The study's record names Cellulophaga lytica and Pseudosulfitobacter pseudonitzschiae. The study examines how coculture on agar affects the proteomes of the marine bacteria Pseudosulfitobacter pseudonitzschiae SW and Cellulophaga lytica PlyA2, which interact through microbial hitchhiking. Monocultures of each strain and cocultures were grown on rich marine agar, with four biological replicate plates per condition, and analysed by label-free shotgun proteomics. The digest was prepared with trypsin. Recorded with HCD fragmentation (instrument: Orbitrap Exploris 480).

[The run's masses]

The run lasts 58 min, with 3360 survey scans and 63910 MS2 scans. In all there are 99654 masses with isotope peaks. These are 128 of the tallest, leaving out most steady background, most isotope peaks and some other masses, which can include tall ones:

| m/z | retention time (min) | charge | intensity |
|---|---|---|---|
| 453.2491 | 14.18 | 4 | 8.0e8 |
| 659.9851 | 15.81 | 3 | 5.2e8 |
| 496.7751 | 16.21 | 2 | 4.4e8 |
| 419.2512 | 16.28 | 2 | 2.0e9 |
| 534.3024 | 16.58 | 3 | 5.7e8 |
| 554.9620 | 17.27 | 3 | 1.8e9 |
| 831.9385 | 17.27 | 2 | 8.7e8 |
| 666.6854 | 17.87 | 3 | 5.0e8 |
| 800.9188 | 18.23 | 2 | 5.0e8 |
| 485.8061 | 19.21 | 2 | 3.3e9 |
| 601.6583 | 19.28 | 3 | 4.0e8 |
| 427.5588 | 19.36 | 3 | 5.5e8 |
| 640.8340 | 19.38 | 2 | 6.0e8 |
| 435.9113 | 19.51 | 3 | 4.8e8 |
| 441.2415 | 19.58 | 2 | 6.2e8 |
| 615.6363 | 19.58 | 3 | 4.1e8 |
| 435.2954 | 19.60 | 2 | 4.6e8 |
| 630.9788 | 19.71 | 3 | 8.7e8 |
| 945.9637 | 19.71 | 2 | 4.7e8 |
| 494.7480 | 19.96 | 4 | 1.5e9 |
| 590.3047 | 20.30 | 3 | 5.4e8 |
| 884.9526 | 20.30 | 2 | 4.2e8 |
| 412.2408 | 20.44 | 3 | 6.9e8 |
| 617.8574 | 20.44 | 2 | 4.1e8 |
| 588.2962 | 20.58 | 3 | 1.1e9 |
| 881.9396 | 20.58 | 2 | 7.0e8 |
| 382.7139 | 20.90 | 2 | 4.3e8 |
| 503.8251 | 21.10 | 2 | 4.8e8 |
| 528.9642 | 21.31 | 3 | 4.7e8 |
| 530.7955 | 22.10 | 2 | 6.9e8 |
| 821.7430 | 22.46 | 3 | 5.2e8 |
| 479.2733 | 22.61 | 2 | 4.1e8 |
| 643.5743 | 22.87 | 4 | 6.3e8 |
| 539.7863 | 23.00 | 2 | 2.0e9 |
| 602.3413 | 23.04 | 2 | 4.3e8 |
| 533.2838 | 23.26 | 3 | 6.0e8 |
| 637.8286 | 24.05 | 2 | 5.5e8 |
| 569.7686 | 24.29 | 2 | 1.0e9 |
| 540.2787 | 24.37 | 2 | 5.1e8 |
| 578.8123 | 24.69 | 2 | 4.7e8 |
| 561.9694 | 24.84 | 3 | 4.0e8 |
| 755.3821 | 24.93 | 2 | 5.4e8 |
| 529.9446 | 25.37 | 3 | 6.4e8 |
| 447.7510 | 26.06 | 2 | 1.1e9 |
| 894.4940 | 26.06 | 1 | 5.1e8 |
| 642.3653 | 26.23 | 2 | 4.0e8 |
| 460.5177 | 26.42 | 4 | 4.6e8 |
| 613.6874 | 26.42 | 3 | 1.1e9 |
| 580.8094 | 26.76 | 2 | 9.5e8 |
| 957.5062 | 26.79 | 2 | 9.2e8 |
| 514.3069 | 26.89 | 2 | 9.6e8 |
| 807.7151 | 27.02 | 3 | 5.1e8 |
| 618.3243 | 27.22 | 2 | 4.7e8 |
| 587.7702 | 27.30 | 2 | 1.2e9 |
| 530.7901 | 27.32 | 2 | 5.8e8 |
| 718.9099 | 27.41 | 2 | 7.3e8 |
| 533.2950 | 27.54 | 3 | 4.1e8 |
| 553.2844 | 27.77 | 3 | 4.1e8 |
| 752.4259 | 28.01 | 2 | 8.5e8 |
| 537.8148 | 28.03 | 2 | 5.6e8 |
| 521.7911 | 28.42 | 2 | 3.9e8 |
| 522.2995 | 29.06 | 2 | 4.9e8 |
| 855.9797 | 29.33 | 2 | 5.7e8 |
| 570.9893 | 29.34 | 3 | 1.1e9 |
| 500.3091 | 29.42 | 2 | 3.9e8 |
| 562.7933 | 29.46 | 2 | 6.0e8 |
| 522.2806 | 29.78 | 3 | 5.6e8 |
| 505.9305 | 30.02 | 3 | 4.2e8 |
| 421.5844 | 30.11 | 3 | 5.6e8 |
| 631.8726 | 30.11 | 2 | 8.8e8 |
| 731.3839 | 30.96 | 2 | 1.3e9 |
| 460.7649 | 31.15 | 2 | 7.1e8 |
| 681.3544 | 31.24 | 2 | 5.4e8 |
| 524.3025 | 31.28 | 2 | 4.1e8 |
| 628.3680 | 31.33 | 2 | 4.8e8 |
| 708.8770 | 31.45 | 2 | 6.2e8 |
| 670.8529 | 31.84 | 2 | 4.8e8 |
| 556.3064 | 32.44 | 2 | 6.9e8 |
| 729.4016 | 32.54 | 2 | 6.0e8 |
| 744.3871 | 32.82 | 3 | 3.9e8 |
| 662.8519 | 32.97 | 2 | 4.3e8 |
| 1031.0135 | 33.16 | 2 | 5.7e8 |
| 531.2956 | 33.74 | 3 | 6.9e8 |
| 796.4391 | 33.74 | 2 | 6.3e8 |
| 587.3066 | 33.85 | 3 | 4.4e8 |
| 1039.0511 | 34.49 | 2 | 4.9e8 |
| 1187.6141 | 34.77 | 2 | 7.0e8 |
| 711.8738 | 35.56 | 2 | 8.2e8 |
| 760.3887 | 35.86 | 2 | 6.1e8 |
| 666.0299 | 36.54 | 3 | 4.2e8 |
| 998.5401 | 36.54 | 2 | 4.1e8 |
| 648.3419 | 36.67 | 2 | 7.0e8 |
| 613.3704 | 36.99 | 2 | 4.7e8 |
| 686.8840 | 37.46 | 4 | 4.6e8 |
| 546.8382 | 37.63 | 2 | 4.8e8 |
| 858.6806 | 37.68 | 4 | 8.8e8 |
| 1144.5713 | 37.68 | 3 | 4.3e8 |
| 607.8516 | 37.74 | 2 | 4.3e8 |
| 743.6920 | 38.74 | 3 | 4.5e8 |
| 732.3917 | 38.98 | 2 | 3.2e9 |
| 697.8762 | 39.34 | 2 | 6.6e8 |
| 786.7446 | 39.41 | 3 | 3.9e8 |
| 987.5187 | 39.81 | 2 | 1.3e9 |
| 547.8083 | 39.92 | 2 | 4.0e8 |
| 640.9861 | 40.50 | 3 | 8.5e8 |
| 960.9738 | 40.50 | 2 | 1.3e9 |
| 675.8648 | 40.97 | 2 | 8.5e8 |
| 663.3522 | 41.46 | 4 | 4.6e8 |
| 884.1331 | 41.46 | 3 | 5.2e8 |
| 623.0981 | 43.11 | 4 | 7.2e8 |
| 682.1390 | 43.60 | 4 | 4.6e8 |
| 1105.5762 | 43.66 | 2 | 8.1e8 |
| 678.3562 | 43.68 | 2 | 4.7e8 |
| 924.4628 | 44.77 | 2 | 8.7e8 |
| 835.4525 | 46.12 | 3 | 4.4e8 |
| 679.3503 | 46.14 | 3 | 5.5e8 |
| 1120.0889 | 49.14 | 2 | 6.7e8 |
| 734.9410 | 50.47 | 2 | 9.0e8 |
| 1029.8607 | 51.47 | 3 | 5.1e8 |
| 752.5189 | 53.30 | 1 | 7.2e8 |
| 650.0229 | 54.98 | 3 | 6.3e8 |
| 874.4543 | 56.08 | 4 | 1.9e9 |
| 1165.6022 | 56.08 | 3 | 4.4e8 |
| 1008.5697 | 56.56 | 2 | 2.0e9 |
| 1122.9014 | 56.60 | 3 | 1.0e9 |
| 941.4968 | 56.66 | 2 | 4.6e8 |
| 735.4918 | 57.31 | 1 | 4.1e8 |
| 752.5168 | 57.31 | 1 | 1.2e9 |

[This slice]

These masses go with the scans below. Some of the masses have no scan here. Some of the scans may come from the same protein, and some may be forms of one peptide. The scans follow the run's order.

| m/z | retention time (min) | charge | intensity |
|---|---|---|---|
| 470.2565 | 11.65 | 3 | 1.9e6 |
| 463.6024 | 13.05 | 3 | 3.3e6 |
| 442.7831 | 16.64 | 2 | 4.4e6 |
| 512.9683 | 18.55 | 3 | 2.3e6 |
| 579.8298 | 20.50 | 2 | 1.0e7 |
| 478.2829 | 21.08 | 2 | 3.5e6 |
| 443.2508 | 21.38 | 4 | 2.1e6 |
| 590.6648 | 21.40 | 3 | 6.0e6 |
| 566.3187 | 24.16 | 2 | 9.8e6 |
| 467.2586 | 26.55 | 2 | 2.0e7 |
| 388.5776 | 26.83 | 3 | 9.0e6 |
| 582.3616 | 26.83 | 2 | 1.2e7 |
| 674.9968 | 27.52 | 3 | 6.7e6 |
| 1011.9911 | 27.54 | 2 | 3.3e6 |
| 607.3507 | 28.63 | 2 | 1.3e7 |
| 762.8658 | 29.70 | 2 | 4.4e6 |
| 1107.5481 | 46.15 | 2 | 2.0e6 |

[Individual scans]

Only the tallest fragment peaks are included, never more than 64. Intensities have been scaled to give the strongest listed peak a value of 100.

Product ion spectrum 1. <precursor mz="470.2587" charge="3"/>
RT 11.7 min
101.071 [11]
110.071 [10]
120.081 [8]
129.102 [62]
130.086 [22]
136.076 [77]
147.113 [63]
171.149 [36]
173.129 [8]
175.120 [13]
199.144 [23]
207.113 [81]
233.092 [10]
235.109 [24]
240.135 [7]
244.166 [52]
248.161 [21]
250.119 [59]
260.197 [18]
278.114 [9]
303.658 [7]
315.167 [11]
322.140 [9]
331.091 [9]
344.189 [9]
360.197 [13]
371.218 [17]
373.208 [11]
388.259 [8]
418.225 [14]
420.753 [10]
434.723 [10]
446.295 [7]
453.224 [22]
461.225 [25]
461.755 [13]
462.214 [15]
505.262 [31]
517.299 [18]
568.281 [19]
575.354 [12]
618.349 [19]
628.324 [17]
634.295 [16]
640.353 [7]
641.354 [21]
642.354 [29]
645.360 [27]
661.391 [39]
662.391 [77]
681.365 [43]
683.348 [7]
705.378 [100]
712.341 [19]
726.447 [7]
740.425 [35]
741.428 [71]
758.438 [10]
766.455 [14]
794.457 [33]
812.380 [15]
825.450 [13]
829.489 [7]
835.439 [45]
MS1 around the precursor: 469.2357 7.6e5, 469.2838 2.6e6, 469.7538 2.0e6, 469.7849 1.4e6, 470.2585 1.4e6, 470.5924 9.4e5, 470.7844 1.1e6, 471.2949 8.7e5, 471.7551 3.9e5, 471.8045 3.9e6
Top hit: QKHDAALQELQK
Est. probability: 95%
Protein: DUF4407 domain-containing protein (Celly_1609, F0RA89)
Fragment assignments:
- 101.071: a1
- 110.071: immonium H
- 129.102: y1-H2O
- 130.086: y1-NH3
- 147.113: y1
- 240.135: b2-NH3
- 388.259: y3
- 517.299: y4
- 568.281: y10-NH3^2
- 628.324: y5-NH3
- 634.295: b6-NH3
- 645.360: y5
- 740.425: y6-H2O
- 741.428: y6-NH3
- 758.438: y6
- 829.489: y7
Probable co-eluting peptide: AYSISSSPK, 2+, precursor 470.24. Ions: b2 235.109, y2 244.166, b3 322.140, y5 505.262, y6 618.349, y7 705.378

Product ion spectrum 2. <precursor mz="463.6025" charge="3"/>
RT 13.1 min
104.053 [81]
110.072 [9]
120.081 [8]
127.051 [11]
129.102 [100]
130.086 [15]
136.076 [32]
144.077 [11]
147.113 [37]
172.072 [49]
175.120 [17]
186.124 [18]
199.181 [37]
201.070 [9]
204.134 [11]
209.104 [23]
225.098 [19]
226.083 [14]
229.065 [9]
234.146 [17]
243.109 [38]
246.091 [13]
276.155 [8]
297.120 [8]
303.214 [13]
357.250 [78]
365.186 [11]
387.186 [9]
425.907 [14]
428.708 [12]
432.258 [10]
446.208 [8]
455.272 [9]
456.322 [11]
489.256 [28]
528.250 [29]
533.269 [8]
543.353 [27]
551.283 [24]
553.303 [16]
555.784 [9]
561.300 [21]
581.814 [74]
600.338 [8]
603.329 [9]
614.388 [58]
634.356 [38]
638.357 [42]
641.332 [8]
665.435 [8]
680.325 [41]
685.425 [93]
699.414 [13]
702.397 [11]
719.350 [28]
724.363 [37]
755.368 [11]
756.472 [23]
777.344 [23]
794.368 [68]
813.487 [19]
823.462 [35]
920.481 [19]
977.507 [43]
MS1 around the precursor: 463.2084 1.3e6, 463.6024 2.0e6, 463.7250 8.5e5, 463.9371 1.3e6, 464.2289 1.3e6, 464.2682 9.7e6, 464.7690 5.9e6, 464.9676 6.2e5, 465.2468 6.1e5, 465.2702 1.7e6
Top hit: LLGKGPVYEEKR
Est. probability: 99%
Protein: DUF4407 domain-containing protein (Celly_1609, F0RA89)
Fragment assignments:
- 136.076: immonium Y
- 175.120: y1
- 199.181: a2
- 303.214: y2
- 387.186: internal-EEK
- 425.907: y11^3
- 432.258: y3
- 489.256: y8^2
- 553.303: y9^2
- 561.300: y4
- 581.814: y10^2
- 638.357: y11^2
- 665.435: b7
- 724.363: y5
- 920.481: y7
- 977.507: y8
Probable co-eluting peptide: NGAAASVPLK, 2+, precursor 464.27. Ions: y1 147.113, b2 172.072, b3 243.109, y3 357.250, y4 456.322, y5 543.353, y6 614.388, y7 685.425, y9 813.487

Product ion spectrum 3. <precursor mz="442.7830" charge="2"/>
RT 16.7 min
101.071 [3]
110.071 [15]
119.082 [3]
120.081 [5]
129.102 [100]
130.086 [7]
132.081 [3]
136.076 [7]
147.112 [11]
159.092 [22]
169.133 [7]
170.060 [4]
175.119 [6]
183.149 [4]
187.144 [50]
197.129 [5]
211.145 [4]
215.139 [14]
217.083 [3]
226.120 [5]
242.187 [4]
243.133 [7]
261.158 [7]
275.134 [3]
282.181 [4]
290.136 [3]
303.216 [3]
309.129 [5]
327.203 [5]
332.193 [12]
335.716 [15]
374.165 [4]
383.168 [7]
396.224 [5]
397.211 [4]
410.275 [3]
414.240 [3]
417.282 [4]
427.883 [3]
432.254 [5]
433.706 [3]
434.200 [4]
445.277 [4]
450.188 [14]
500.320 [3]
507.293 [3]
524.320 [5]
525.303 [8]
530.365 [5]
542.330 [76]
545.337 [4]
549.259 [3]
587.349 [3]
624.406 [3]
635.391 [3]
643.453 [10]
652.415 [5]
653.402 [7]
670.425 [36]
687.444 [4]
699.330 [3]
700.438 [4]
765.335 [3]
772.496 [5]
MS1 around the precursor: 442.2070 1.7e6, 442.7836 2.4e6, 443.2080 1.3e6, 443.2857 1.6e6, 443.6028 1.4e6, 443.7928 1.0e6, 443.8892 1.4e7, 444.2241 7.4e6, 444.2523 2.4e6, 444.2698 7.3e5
Top hit: not identified

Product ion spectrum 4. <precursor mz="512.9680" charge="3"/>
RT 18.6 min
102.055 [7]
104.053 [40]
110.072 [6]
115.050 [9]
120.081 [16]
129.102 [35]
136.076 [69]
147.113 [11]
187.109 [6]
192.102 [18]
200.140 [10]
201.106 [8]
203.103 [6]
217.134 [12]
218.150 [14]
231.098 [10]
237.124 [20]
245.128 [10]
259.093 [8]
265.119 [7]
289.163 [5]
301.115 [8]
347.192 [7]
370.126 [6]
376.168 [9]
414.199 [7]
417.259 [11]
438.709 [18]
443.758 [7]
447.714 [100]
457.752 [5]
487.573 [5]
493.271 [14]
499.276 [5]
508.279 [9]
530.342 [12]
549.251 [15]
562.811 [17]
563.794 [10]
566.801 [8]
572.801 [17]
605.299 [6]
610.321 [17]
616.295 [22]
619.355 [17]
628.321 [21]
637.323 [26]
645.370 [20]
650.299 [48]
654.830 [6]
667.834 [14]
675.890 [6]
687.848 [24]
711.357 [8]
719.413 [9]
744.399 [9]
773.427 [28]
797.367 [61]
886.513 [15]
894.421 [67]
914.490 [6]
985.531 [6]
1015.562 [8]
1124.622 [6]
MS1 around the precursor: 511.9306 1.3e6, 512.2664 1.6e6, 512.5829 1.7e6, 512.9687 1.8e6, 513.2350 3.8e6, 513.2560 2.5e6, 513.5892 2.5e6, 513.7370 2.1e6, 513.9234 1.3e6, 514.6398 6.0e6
Top hit: VSIIGSGGNINKLHK
Est. probability: 90%
Protein: Ppx/GppA phosphatase (Celly_2568, F0RIP1)
Fragment assignments:
- 110.072: immonium H
- 129.102: y1-H2O
- 147.113: y1
- 187.109: b2
- 562.811: y11^2
- 619.355: y12^2
- 675.890: y13^2
- 719.413: y14^2
- 1124.622: y11
Probable co-eluting peptide: MPFTSDEAK, 2+, precursor 513.24. Ions: y2 218.150, y3 347.192, b3 376.168, y5 549.251, y6 650.299, y7 797.367, y8 894.421

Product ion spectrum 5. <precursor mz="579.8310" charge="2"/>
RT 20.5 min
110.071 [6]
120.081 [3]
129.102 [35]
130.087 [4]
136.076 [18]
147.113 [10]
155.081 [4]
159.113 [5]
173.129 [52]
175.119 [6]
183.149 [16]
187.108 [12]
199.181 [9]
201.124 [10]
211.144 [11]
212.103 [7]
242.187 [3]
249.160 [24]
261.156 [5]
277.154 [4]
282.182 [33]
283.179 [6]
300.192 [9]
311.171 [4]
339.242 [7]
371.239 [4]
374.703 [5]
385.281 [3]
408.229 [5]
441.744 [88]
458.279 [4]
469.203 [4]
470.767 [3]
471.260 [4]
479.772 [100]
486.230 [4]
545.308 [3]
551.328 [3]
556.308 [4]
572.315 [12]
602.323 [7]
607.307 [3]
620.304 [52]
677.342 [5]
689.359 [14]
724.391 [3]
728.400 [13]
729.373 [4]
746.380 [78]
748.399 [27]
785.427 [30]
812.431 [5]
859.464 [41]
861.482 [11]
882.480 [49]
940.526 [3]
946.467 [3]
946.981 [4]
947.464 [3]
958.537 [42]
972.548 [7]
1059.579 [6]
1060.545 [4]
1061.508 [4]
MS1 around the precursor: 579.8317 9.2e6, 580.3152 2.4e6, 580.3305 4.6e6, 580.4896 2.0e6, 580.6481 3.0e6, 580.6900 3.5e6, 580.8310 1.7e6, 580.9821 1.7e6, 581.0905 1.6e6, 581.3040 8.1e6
Against scan 4, the neutral mass is about 378.23 Da lighter. The peaks in common include that scan's b2 and y1. Moved by the same mass: scan 4's y11 to 746.380 (y8 here).
Top hit: VSIIGSGGNINK
Est. probability: 99%
Protein: Ppx/GppA phosphatase (Celly_2568, F0RIP1)
Fragment assignments:
- 129.102: y1-H2O
- 130.087: y1-NH3
- 147.113: y1
- 159.113: a2
- 187.108: b2
- 261.156: y2
- 282.182: b3-H2O
- 300.192: b3
- 471.260: y4-NH3
- 545.308: y5
- 602.323: y6
- 689.359: y7
- 746.380: y8
- 859.464: y9
- 972.548: y10
- 1059.579: y11
Probable co-eluting peptide: YIPGGVNSPVR, 2+, precursor 579.82. Ions: y1 175.119, b2 277.154, y3 371.239, y5 572.315, y8 785.427, y9 882.480

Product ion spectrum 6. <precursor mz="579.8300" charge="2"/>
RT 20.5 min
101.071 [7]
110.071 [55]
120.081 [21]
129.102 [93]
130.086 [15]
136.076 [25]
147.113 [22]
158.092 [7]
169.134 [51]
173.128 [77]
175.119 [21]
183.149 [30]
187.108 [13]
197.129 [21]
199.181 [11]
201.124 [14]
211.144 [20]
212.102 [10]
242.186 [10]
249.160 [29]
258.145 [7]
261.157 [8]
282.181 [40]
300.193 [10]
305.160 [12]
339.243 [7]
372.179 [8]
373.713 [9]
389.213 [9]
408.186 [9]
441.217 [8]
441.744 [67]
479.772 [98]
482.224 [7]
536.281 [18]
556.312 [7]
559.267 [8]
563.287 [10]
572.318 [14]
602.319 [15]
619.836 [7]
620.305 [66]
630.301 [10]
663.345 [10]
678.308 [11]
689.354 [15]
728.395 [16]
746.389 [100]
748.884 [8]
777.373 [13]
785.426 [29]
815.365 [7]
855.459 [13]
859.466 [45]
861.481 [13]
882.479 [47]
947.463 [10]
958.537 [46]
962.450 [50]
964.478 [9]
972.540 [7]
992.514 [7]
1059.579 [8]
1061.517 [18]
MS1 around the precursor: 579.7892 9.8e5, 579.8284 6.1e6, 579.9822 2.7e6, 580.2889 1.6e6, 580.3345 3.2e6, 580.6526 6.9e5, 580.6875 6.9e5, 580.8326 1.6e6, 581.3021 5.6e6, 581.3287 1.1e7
The same precursor as scan 5 and at about the same time. The peaks in common include that scan's y1, y2, y6, y7, y8, y9, y10 and y11.
Top hit: VSIIGSGGNINK
Est. probability: 99%
Protein: Ppx/GppA phosphatase (Celly_2568, F0RIP1)
Fragment assignments:
- 129.102: y1-H2O
- 130.086: y1-NH3
- 147.113: y1
- 187.108: b2
- 258.145: internal-IGS
- 261.157: y2
- 282.181: b3-H2O
- 300.193: b3
- 602.319: y6
- 689.354: y7
- 746.389: y8
- 785.426: b9
- 859.466: y9
- 972.540: y10
- 1059.579: y11

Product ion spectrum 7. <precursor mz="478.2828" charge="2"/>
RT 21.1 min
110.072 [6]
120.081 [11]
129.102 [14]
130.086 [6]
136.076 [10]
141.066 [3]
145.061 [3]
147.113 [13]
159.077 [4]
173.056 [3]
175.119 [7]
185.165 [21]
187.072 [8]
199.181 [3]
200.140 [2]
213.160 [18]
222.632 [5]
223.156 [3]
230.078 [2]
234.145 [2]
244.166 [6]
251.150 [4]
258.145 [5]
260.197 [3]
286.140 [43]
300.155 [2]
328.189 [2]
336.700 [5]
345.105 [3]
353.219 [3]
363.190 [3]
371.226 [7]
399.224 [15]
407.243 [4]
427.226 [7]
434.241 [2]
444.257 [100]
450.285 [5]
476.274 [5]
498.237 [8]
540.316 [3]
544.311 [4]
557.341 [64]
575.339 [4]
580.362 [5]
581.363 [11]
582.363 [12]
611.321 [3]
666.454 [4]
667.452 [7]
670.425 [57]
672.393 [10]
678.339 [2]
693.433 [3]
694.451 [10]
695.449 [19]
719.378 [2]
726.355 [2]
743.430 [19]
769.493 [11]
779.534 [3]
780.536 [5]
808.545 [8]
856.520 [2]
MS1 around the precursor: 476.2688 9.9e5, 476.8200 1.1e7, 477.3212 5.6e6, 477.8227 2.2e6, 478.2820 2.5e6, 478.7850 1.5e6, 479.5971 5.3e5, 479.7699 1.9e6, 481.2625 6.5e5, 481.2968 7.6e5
Top hit: ADVIIPATR
Est. probability: 99%
Protein: Ppx/GppA phosphatase (Celly_2568, F0RIP1)
Fragment assignments:
- 159.077: a2
- 175.119: y1
- 185.165: internal-VI-CO
- 187.072: b2
- 213.160: internal-VI
- 222.632: y4^2
- 258.145: a3
- 286.140: b3
- 328.189: internal-DVI
- 399.224: b4
- 427.226: y4-NH3
- 444.257: y4
- 540.316: y5-NH3
- 557.341: y5
- 670.425: y6
- 769.493: y7

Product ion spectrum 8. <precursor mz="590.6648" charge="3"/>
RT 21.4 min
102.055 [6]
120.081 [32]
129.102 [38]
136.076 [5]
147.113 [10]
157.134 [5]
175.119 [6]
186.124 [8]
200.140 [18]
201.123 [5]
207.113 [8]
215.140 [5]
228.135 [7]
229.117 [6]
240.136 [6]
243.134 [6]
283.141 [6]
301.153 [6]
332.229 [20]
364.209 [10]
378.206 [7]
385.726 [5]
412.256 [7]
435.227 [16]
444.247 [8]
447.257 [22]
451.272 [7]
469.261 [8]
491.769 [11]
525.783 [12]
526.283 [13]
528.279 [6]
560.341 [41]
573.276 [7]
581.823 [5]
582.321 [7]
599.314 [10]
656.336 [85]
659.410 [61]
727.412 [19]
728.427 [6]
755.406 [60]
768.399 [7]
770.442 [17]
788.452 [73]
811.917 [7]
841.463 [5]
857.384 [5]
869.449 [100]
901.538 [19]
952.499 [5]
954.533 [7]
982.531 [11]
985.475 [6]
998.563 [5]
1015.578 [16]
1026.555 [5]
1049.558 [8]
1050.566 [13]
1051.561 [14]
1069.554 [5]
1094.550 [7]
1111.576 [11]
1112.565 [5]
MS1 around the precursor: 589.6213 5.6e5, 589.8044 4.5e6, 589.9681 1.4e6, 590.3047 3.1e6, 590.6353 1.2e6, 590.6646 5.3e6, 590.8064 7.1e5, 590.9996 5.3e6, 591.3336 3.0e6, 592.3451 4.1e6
Top hit: IREEAGVNIEVIDGKK
Est. probability: 99%
Protein: Ppx/GppA phosphatase (Celly_2568, F0RIP1)
Fragment assignments:
- 102.055: immonium E
- 129.102: y1-H2O
- 147.113: y1
- 186.124: internal-GK
- 200.140: internal-NI-CO
- 201.123: internal-EV-CO
- 215.140: internal-IE-CO
- 228.135: internal-NI
- 229.117: internal-EV
- 243.134: internal-IE
- 301.153: internal-DGK
- 332.229: y3
- 378.206: b7^2
- 385.726: y7-H2O^2
- 435.227: b8^2
- 447.257: y4
- 451.272: y8^2
- 491.769: b9^2
- 528.279: b4
- 560.341: y5
- 599.314: b5
- 656.336: b6
- 659.410: y6
- 727.412: a7
- 755.406: b7
- 770.442: y7-H2O
- 788.452: y7
- 869.449: b8
- 901.538: y8
- 954.533: a9
- 982.531: b9
- 1015.578: y9
- 1094.550: b10-NH3
- 1111.576: b10

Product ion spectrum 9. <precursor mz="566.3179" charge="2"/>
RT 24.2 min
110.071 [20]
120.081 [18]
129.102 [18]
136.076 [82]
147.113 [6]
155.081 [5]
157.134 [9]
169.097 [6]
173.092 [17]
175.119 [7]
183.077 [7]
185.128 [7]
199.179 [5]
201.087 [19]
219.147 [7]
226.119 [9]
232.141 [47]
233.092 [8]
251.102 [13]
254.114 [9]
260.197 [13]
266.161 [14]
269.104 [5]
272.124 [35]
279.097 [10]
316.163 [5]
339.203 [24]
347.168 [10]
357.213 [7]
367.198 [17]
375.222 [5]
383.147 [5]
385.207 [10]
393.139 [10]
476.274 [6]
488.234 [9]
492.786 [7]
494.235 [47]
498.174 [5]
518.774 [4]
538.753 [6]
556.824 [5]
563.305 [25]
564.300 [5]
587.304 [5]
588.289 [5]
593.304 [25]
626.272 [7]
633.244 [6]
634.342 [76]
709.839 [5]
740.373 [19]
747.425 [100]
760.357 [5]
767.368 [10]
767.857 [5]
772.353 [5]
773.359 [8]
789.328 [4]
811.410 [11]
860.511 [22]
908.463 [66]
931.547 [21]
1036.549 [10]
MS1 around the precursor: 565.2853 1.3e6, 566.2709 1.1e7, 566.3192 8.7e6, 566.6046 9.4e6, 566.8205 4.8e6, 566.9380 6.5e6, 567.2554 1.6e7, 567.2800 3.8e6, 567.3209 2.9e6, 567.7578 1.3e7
Top hit: EAAIIASTDLK
Est. probability: 99%
Protein: Ppx/GppA phosphatase (Celly_2568, F0RIP1)
Fragment assignments:
- 129.102: y1-H2O
- 147.113: y1
- 173.092: a2
- 183.077: b2-H2O
- 201.087: b2
- 254.114: b3-H2O
- 260.197: y2
- 272.124: b3
- 357.213: y3-H2O
- 367.198: b4-H2O
- 375.222: y3
- 385.207: b4
- 476.274: y4
- 492.786: y10-H2O^2
- 563.305: y5
- 634.342: y6
- 747.425: y7
- 860.511: y8
- 931.547: y9

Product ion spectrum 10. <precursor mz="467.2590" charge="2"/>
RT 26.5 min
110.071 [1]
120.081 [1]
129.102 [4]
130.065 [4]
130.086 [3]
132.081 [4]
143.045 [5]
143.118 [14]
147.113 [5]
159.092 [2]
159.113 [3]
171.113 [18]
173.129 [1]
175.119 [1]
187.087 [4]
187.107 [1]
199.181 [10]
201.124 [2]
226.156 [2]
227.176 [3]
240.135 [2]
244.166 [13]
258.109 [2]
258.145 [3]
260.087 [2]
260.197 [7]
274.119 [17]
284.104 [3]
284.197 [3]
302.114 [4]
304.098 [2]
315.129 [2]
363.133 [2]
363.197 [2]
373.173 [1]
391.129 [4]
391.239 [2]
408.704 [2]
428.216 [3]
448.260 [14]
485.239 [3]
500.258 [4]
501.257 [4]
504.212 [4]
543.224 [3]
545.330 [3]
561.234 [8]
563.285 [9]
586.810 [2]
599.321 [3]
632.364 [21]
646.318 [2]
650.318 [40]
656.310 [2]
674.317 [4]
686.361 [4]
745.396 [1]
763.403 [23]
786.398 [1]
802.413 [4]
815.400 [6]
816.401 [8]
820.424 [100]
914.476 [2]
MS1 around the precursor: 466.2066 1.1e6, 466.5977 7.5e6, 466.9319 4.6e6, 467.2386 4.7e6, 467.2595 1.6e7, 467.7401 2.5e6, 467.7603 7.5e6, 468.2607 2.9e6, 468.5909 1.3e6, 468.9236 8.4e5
Top hit: IGLSDGMIK
Est. probability: 99%
Protein: Ppx/GppA phosphatase (Celly_2568, F0RIP1)
Fragment assignments:
- 129.102: y1-H2O
- 130.086: y1-NH3
- 143.118: a2
- 147.113: y1
- 171.113: b2
- 173.129: internal-LS-CO
- 201.124: internal-LS
- 240.135: internal-GLS-H2O
- 258.145: internal-GLS
- 260.087: internal-SDG
- 260.197: y2
- 284.197: b3
- 304.098: internal-DGM
- 373.173: internal-GLSD
- 391.129: internal-SDGM
- 391.239: y3
- 448.260: y4
- 563.285: y5
- 650.318: y6
- 656.310: b7-H2O
- 674.317: b7
- 745.396: y7-H2O
- 763.403: y7
- 802.413: y8-H2O
- 820.424: y8

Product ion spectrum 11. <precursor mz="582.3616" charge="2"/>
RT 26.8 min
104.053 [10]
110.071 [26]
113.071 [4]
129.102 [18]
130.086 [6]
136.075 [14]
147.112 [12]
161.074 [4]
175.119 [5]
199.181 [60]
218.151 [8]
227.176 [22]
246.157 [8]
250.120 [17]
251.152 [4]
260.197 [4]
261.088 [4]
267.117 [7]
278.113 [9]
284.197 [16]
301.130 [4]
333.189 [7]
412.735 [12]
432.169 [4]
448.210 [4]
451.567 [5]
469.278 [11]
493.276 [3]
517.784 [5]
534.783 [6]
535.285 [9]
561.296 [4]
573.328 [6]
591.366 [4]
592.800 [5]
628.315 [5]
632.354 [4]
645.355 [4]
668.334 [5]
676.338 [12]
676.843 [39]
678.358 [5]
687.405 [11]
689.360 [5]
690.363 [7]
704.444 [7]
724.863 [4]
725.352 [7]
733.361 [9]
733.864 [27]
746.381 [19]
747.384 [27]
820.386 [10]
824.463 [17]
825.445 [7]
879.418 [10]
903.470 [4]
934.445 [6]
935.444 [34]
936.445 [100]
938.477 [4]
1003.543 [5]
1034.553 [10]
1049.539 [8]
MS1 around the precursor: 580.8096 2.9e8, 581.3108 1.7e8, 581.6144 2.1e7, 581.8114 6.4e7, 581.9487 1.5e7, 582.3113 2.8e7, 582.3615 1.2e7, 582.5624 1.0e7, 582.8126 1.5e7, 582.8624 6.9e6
Top hit: LLIHNIIEAK
Est. probability: 99%
Protein: Ppx/GppA phosphatase (Celly_2568, F0RIP1)
Fragment assignments:
- 110.071: immonium H
- 129.102: y1-H2O
- 130.086: y1-NH3
- 147.112: y1
- 199.181: a2
- 218.151: y2
- 227.176: b2
- 412.735: y7^2
- 469.278: y8^2
- 591.366: b5
- 687.405: y6
- 704.444: b6
- 824.463: y7
Probable co-eluting peptide: IIGMGGALDSAR, 2+, precursor 580.81. Ions: y1 175.119, y2 246.157, b3 284.197, y3 333.189, y5 561.296, y7 689.360, y8 746.381, y10 934.445

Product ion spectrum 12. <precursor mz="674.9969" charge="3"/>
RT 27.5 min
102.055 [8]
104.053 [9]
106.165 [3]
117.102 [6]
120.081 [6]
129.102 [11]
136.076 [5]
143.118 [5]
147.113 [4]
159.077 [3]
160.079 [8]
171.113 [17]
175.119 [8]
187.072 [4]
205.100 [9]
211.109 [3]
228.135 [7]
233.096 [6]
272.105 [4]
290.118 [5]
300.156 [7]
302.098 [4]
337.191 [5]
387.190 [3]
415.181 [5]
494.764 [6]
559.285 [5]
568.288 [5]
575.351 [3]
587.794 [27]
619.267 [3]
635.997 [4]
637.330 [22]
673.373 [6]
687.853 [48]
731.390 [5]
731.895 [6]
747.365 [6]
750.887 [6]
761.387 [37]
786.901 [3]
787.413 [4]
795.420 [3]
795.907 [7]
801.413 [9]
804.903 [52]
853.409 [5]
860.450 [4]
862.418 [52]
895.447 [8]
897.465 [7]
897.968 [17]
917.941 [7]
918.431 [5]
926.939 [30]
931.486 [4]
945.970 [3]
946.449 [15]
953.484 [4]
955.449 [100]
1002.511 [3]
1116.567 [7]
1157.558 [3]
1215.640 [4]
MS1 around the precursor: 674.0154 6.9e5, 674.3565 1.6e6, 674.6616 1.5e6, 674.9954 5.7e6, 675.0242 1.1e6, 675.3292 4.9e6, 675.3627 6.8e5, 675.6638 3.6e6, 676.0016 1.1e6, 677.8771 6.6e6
Top hit: LGEDSFTVGEISDRNVER
Est. probability: 99%
Protein: Ppx/GppA phosphatase (Celly_2568, F0RIP1)
Fragment assignments:
- 102.055: immonium E
- 120.081: immonium F
- 143.118: a2
- 159.077: internal-GE-CO
- 171.113: b2
- 175.119: y1
- 187.072: internal-GE
- 300.156: b3
- 302.098: internal-GED
- 337.191: y5^2
- 387.190: a4
- 415.181: b4
- 494.764: y8^2
- 559.285: y9^2
- 587.794: y10^2
- 637.330: y11^2
- 673.373: y5
- 687.853: y12^2
- 761.387: y13^2
- 804.903: y14^2
- 853.409: y15-H2O^2
- 862.418: y15^2
- 917.941: y16-H2O^2
- 918.431: y16-NH3^2
- 926.939: y16^2
- 946.449: y17-H2O^2
- 955.449: y17^2
- 1157.558: y10-NH3

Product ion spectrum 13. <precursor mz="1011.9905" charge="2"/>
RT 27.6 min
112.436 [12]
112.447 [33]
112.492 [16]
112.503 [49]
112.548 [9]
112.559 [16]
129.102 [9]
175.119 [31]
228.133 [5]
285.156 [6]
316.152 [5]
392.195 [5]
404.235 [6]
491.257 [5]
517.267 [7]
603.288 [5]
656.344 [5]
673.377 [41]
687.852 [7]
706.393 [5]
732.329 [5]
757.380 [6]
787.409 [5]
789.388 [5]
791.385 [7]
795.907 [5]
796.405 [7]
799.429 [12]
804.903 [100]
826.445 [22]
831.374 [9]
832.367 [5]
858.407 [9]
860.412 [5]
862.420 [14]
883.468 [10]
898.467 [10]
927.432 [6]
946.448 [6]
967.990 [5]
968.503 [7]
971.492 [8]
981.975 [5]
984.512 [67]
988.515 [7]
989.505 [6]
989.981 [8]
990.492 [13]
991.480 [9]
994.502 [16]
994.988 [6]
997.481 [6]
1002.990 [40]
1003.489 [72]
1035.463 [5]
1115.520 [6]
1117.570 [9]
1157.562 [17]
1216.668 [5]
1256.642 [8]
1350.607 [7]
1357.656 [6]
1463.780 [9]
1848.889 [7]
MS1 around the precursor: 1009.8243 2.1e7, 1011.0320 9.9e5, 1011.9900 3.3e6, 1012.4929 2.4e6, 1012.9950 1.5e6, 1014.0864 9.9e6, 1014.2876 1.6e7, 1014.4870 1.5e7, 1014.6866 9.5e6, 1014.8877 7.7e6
Same neutral mass as scan 12, at another charge and at about the same time. Shared peaks include scan 12's y1, y5, y12^2, y14^2 and y15^2.
Top hit: LGEDSFTVGEISDRNVER
Est. probability: 99%
Protein: Ppx/GppA phosphatase (Celly_2568, F0RIP1)
Fragment assignments:
- 175.119: y1
- 316.152: internal-ISD
- 517.267: y4
- 656.344: y5-NH3
- 673.377: y5
- 687.852: y12^2
- 804.903: y14^2
- 858.407: y7-NH3
- 860.412: b16^2
- 862.420: y15^2
- 946.448: y17-H2O^2
- 971.492: y8-NH3
- 988.515: y8
- 1002.990: precursor-H2O^2
- 1003.489: precursor-H2O^2 13C
- 1035.463: b10
- 1117.570: y9
- 1157.562: y10-NH3
- 1350.607: b13
- 1357.656: y12-NH3

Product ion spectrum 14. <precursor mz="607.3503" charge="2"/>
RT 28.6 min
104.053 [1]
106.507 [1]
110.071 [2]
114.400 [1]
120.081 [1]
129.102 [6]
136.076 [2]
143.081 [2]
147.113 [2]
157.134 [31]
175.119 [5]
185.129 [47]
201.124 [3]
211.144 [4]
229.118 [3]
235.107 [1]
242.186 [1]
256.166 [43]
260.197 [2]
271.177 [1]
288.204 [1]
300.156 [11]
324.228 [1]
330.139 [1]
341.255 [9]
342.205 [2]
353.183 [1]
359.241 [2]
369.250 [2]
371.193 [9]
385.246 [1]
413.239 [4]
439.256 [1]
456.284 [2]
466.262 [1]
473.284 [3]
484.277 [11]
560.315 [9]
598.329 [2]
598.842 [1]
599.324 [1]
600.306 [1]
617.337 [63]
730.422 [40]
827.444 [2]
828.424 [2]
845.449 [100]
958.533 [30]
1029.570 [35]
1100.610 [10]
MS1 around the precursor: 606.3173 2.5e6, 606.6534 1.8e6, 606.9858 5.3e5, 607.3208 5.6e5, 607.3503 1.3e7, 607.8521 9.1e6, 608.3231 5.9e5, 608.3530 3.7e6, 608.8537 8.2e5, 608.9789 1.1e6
Top hit: LAAIDIGSNAIR
Est. probability: 99%
Protein: Ppx/GppA phosphatase (Celly_2568, F0RIP1)
Fragment assignments:
- 143.081: internal-AA
- 157.134: a2
- 175.119: y1
- 185.129: b2
- 201.124: internal-ID-CO
- 229.118: internal-ID
- 256.166: b3
- 271.177: y2-NH3
- 288.204: y2
- 300.156: internal-AID
- 330.139: internal-GSNA
- 341.255: a4
- 342.205: internal-IDI
- 359.241: y3
- 369.250: b4
- 371.193: internal-AAID
- 413.239: internal-AIDI
- 456.284: a5
- 466.262: b5-H2O
- 473.284: y4
- 484.277: b5
- 560.315: y5
- 598.842: precursor-NH3^2
- 599.324: y6-H2O
- 600.306: y6-NH3
- 617.337: y6
- 730.422: y7
- 827.444: y8-H2O
- 828.424: y8-NH3
- 845.449: y8
- 958.533: y9
- 1029.570: y10
- 1100.610: y11

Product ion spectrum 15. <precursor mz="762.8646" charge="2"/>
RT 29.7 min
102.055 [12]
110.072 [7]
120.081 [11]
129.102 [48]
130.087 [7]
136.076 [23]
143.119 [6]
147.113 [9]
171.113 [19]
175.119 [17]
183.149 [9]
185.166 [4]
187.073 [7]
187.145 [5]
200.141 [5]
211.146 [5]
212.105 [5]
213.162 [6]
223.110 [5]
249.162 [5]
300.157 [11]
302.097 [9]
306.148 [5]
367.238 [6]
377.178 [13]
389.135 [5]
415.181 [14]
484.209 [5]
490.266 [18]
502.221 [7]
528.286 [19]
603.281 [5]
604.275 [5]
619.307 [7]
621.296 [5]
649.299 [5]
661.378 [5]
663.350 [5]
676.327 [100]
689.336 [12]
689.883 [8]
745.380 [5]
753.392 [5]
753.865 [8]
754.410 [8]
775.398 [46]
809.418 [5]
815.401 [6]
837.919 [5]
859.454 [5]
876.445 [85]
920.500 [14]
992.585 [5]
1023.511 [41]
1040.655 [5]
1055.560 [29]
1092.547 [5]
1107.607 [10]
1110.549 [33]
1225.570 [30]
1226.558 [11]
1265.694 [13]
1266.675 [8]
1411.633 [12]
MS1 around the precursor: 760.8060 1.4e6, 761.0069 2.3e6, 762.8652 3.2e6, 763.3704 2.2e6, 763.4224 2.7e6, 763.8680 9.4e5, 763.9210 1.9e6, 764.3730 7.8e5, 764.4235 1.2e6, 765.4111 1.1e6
Relative to scan 13, this peptide measures about 498.25 Da lighter. Recurring here: that scan's y1. Shifted by that mass: that scan's y8 to 490.266 (y4 here), y9 to 619.307 (y5 here).
Top hit: LGEDSFTVGEISDR
Est. probability: 99%
Protein: Ppx/GppA phosphatase (Celly_2568, F0RIP1)
Fragment assignments:
- 102.055: immonium E
- 120.081: immonium F
- 143.119: a2
- 171.113: b2
- 175.119: y1
- 187.073: internal-GE
- 300.157: b3
- 302.097: internal-GED
- 377.178: y3
- 415.181: b4
- 484.209: b5-H2O
- 490.266: y4
- 502.221: b5
- 604.275: y11-H2O^2
- 619.307: y5
- 676.327: y6
- 753.865: precursor-H2O^2
- 775.398: y7
- 876.445: y8
- 1023.511: y9
- 1092.547: y10-H2O
- 1110.549: y10
- 1225.570: y11
- 1411.633: y13

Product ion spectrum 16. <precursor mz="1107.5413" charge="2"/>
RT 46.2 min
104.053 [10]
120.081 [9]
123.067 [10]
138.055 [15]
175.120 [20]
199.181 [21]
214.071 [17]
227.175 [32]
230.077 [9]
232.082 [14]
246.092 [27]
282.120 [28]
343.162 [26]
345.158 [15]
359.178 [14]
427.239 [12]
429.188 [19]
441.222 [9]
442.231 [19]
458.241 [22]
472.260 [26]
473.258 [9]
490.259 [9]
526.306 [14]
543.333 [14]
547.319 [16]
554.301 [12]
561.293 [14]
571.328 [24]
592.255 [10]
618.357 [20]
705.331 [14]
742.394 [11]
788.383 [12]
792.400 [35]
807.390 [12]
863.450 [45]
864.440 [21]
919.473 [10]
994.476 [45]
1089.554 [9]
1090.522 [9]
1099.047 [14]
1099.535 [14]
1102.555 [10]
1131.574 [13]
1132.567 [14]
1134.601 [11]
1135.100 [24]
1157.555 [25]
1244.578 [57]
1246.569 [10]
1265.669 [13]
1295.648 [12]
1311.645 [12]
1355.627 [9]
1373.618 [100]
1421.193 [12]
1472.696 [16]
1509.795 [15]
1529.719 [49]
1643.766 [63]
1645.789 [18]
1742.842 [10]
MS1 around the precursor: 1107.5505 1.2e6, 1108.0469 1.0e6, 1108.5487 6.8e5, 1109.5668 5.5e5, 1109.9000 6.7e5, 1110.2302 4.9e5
Top hit: LLMNVNGVESYMAC[+71.0371]ATSAIR
Est. probability: 90%
Protein: Ppx/GppA phosphatase (Celly_2568, F0RIP1)
Fragment assignments:
- 104.053: immonium M
- 175.120: y1
- 199.181: a2
- 227.175: b2
- 246.092: internal-MN
- 345.158: internal-MNV
- 359.178: internal-LMN
- 458.241: internal-LMNV
- 472.260: b4
- 543.333: a5
- 547.319: y5
- 554.301: b5-NH3
- 571.328: b5
- 618.357: y6
- 742.394: b7
- 792.400: y7
- 863.450: y8
- 994.476: y9
- 1099.047: precursor-NH3^2
- 1157.555: y10
- 1244.578: y11
- 1355.627: y12-H2O
- 1373.618: y12
- 1472.696: y13
- 1529.719: y14
- 1643.766: y15
- 1742.842: y16

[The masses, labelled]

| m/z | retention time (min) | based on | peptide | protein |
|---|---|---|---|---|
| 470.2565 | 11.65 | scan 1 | QKHDAALQELQK | DUF4407 domain-containing protein (F0RA89) |
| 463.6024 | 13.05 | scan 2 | LLGKGPVYEEKR | DUF4407 domain-containing protein (F0RA89) |
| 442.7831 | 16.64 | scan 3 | unassigned | - |
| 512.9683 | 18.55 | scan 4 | VSIIGSGGNINKLHK | Ppx/GppA phosphatase (F0RIP1) |
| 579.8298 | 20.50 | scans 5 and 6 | VSIIGSGGNINK | Ppx/GppA phosphatase (F0RIP1) |
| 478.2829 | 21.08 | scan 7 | ADVIIPATR | Ppx/GppA phosphatase (F0RIP1) |
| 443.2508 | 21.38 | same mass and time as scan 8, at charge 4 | IREEAGVNIEVIDGKK | Ppx/GppA phosphatase (F0RIP1) |
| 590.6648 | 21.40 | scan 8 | IREEAGVNIEVIDGKK | Ppx/GppA phosphatase (F0RIP1) |
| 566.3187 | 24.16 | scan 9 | EAAIIASTDLK | Ppx/GppA phosphatase (F0RIP1) |
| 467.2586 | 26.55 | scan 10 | IGLSDGMIK | Ppx/GppA phosphatase (F0RIP1) |
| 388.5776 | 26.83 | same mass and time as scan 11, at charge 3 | LLIHNIIEAK | Ppx/GppA phosphatase (F0RIP1) |
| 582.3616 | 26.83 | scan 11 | LLIHNIIEAK | Ppx/GppA phosphatase (F0RIP1) |
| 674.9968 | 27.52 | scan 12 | LGEDSFTVGEISDRNVER | Ppx/GppA phosphatase (F0RIP1) |
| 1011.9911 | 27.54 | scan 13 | LGEDSFTVGEISDRNVER | Ppx/GppA phosphatase (F0RIP1) |
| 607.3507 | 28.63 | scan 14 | LAAIDIGSNAIR | Ppx/GppA phosphatase (F0RIP1) |
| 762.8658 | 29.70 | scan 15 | LGEDSFTVGEISDR | Ppx/GppA phosphatase (F0RIP1) |
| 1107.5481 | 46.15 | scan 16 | LLMNVNGVESYMAC[+71.0371]ATSAIR | Ppx/GppA phosphatase (F0RIP1) |

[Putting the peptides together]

- Scans 1 and 2: 2 peptides of DUF4407 domain-containing protein (Celly_1609, F0RA89). These scans cover residues 189-212 of its 366 residues.
- Scans 4, 5, 6, 7, 8, 9, 10, 11, 12, 13, 14, 15 and 16: 11 peptides of Ppx/GppA phosphatase (Celly_2568, F0RIP1). These scans cover residues 6-27, 45-62, 72-91, 103-129, 198-212, 253-261 and 280-288 of its 298 residues.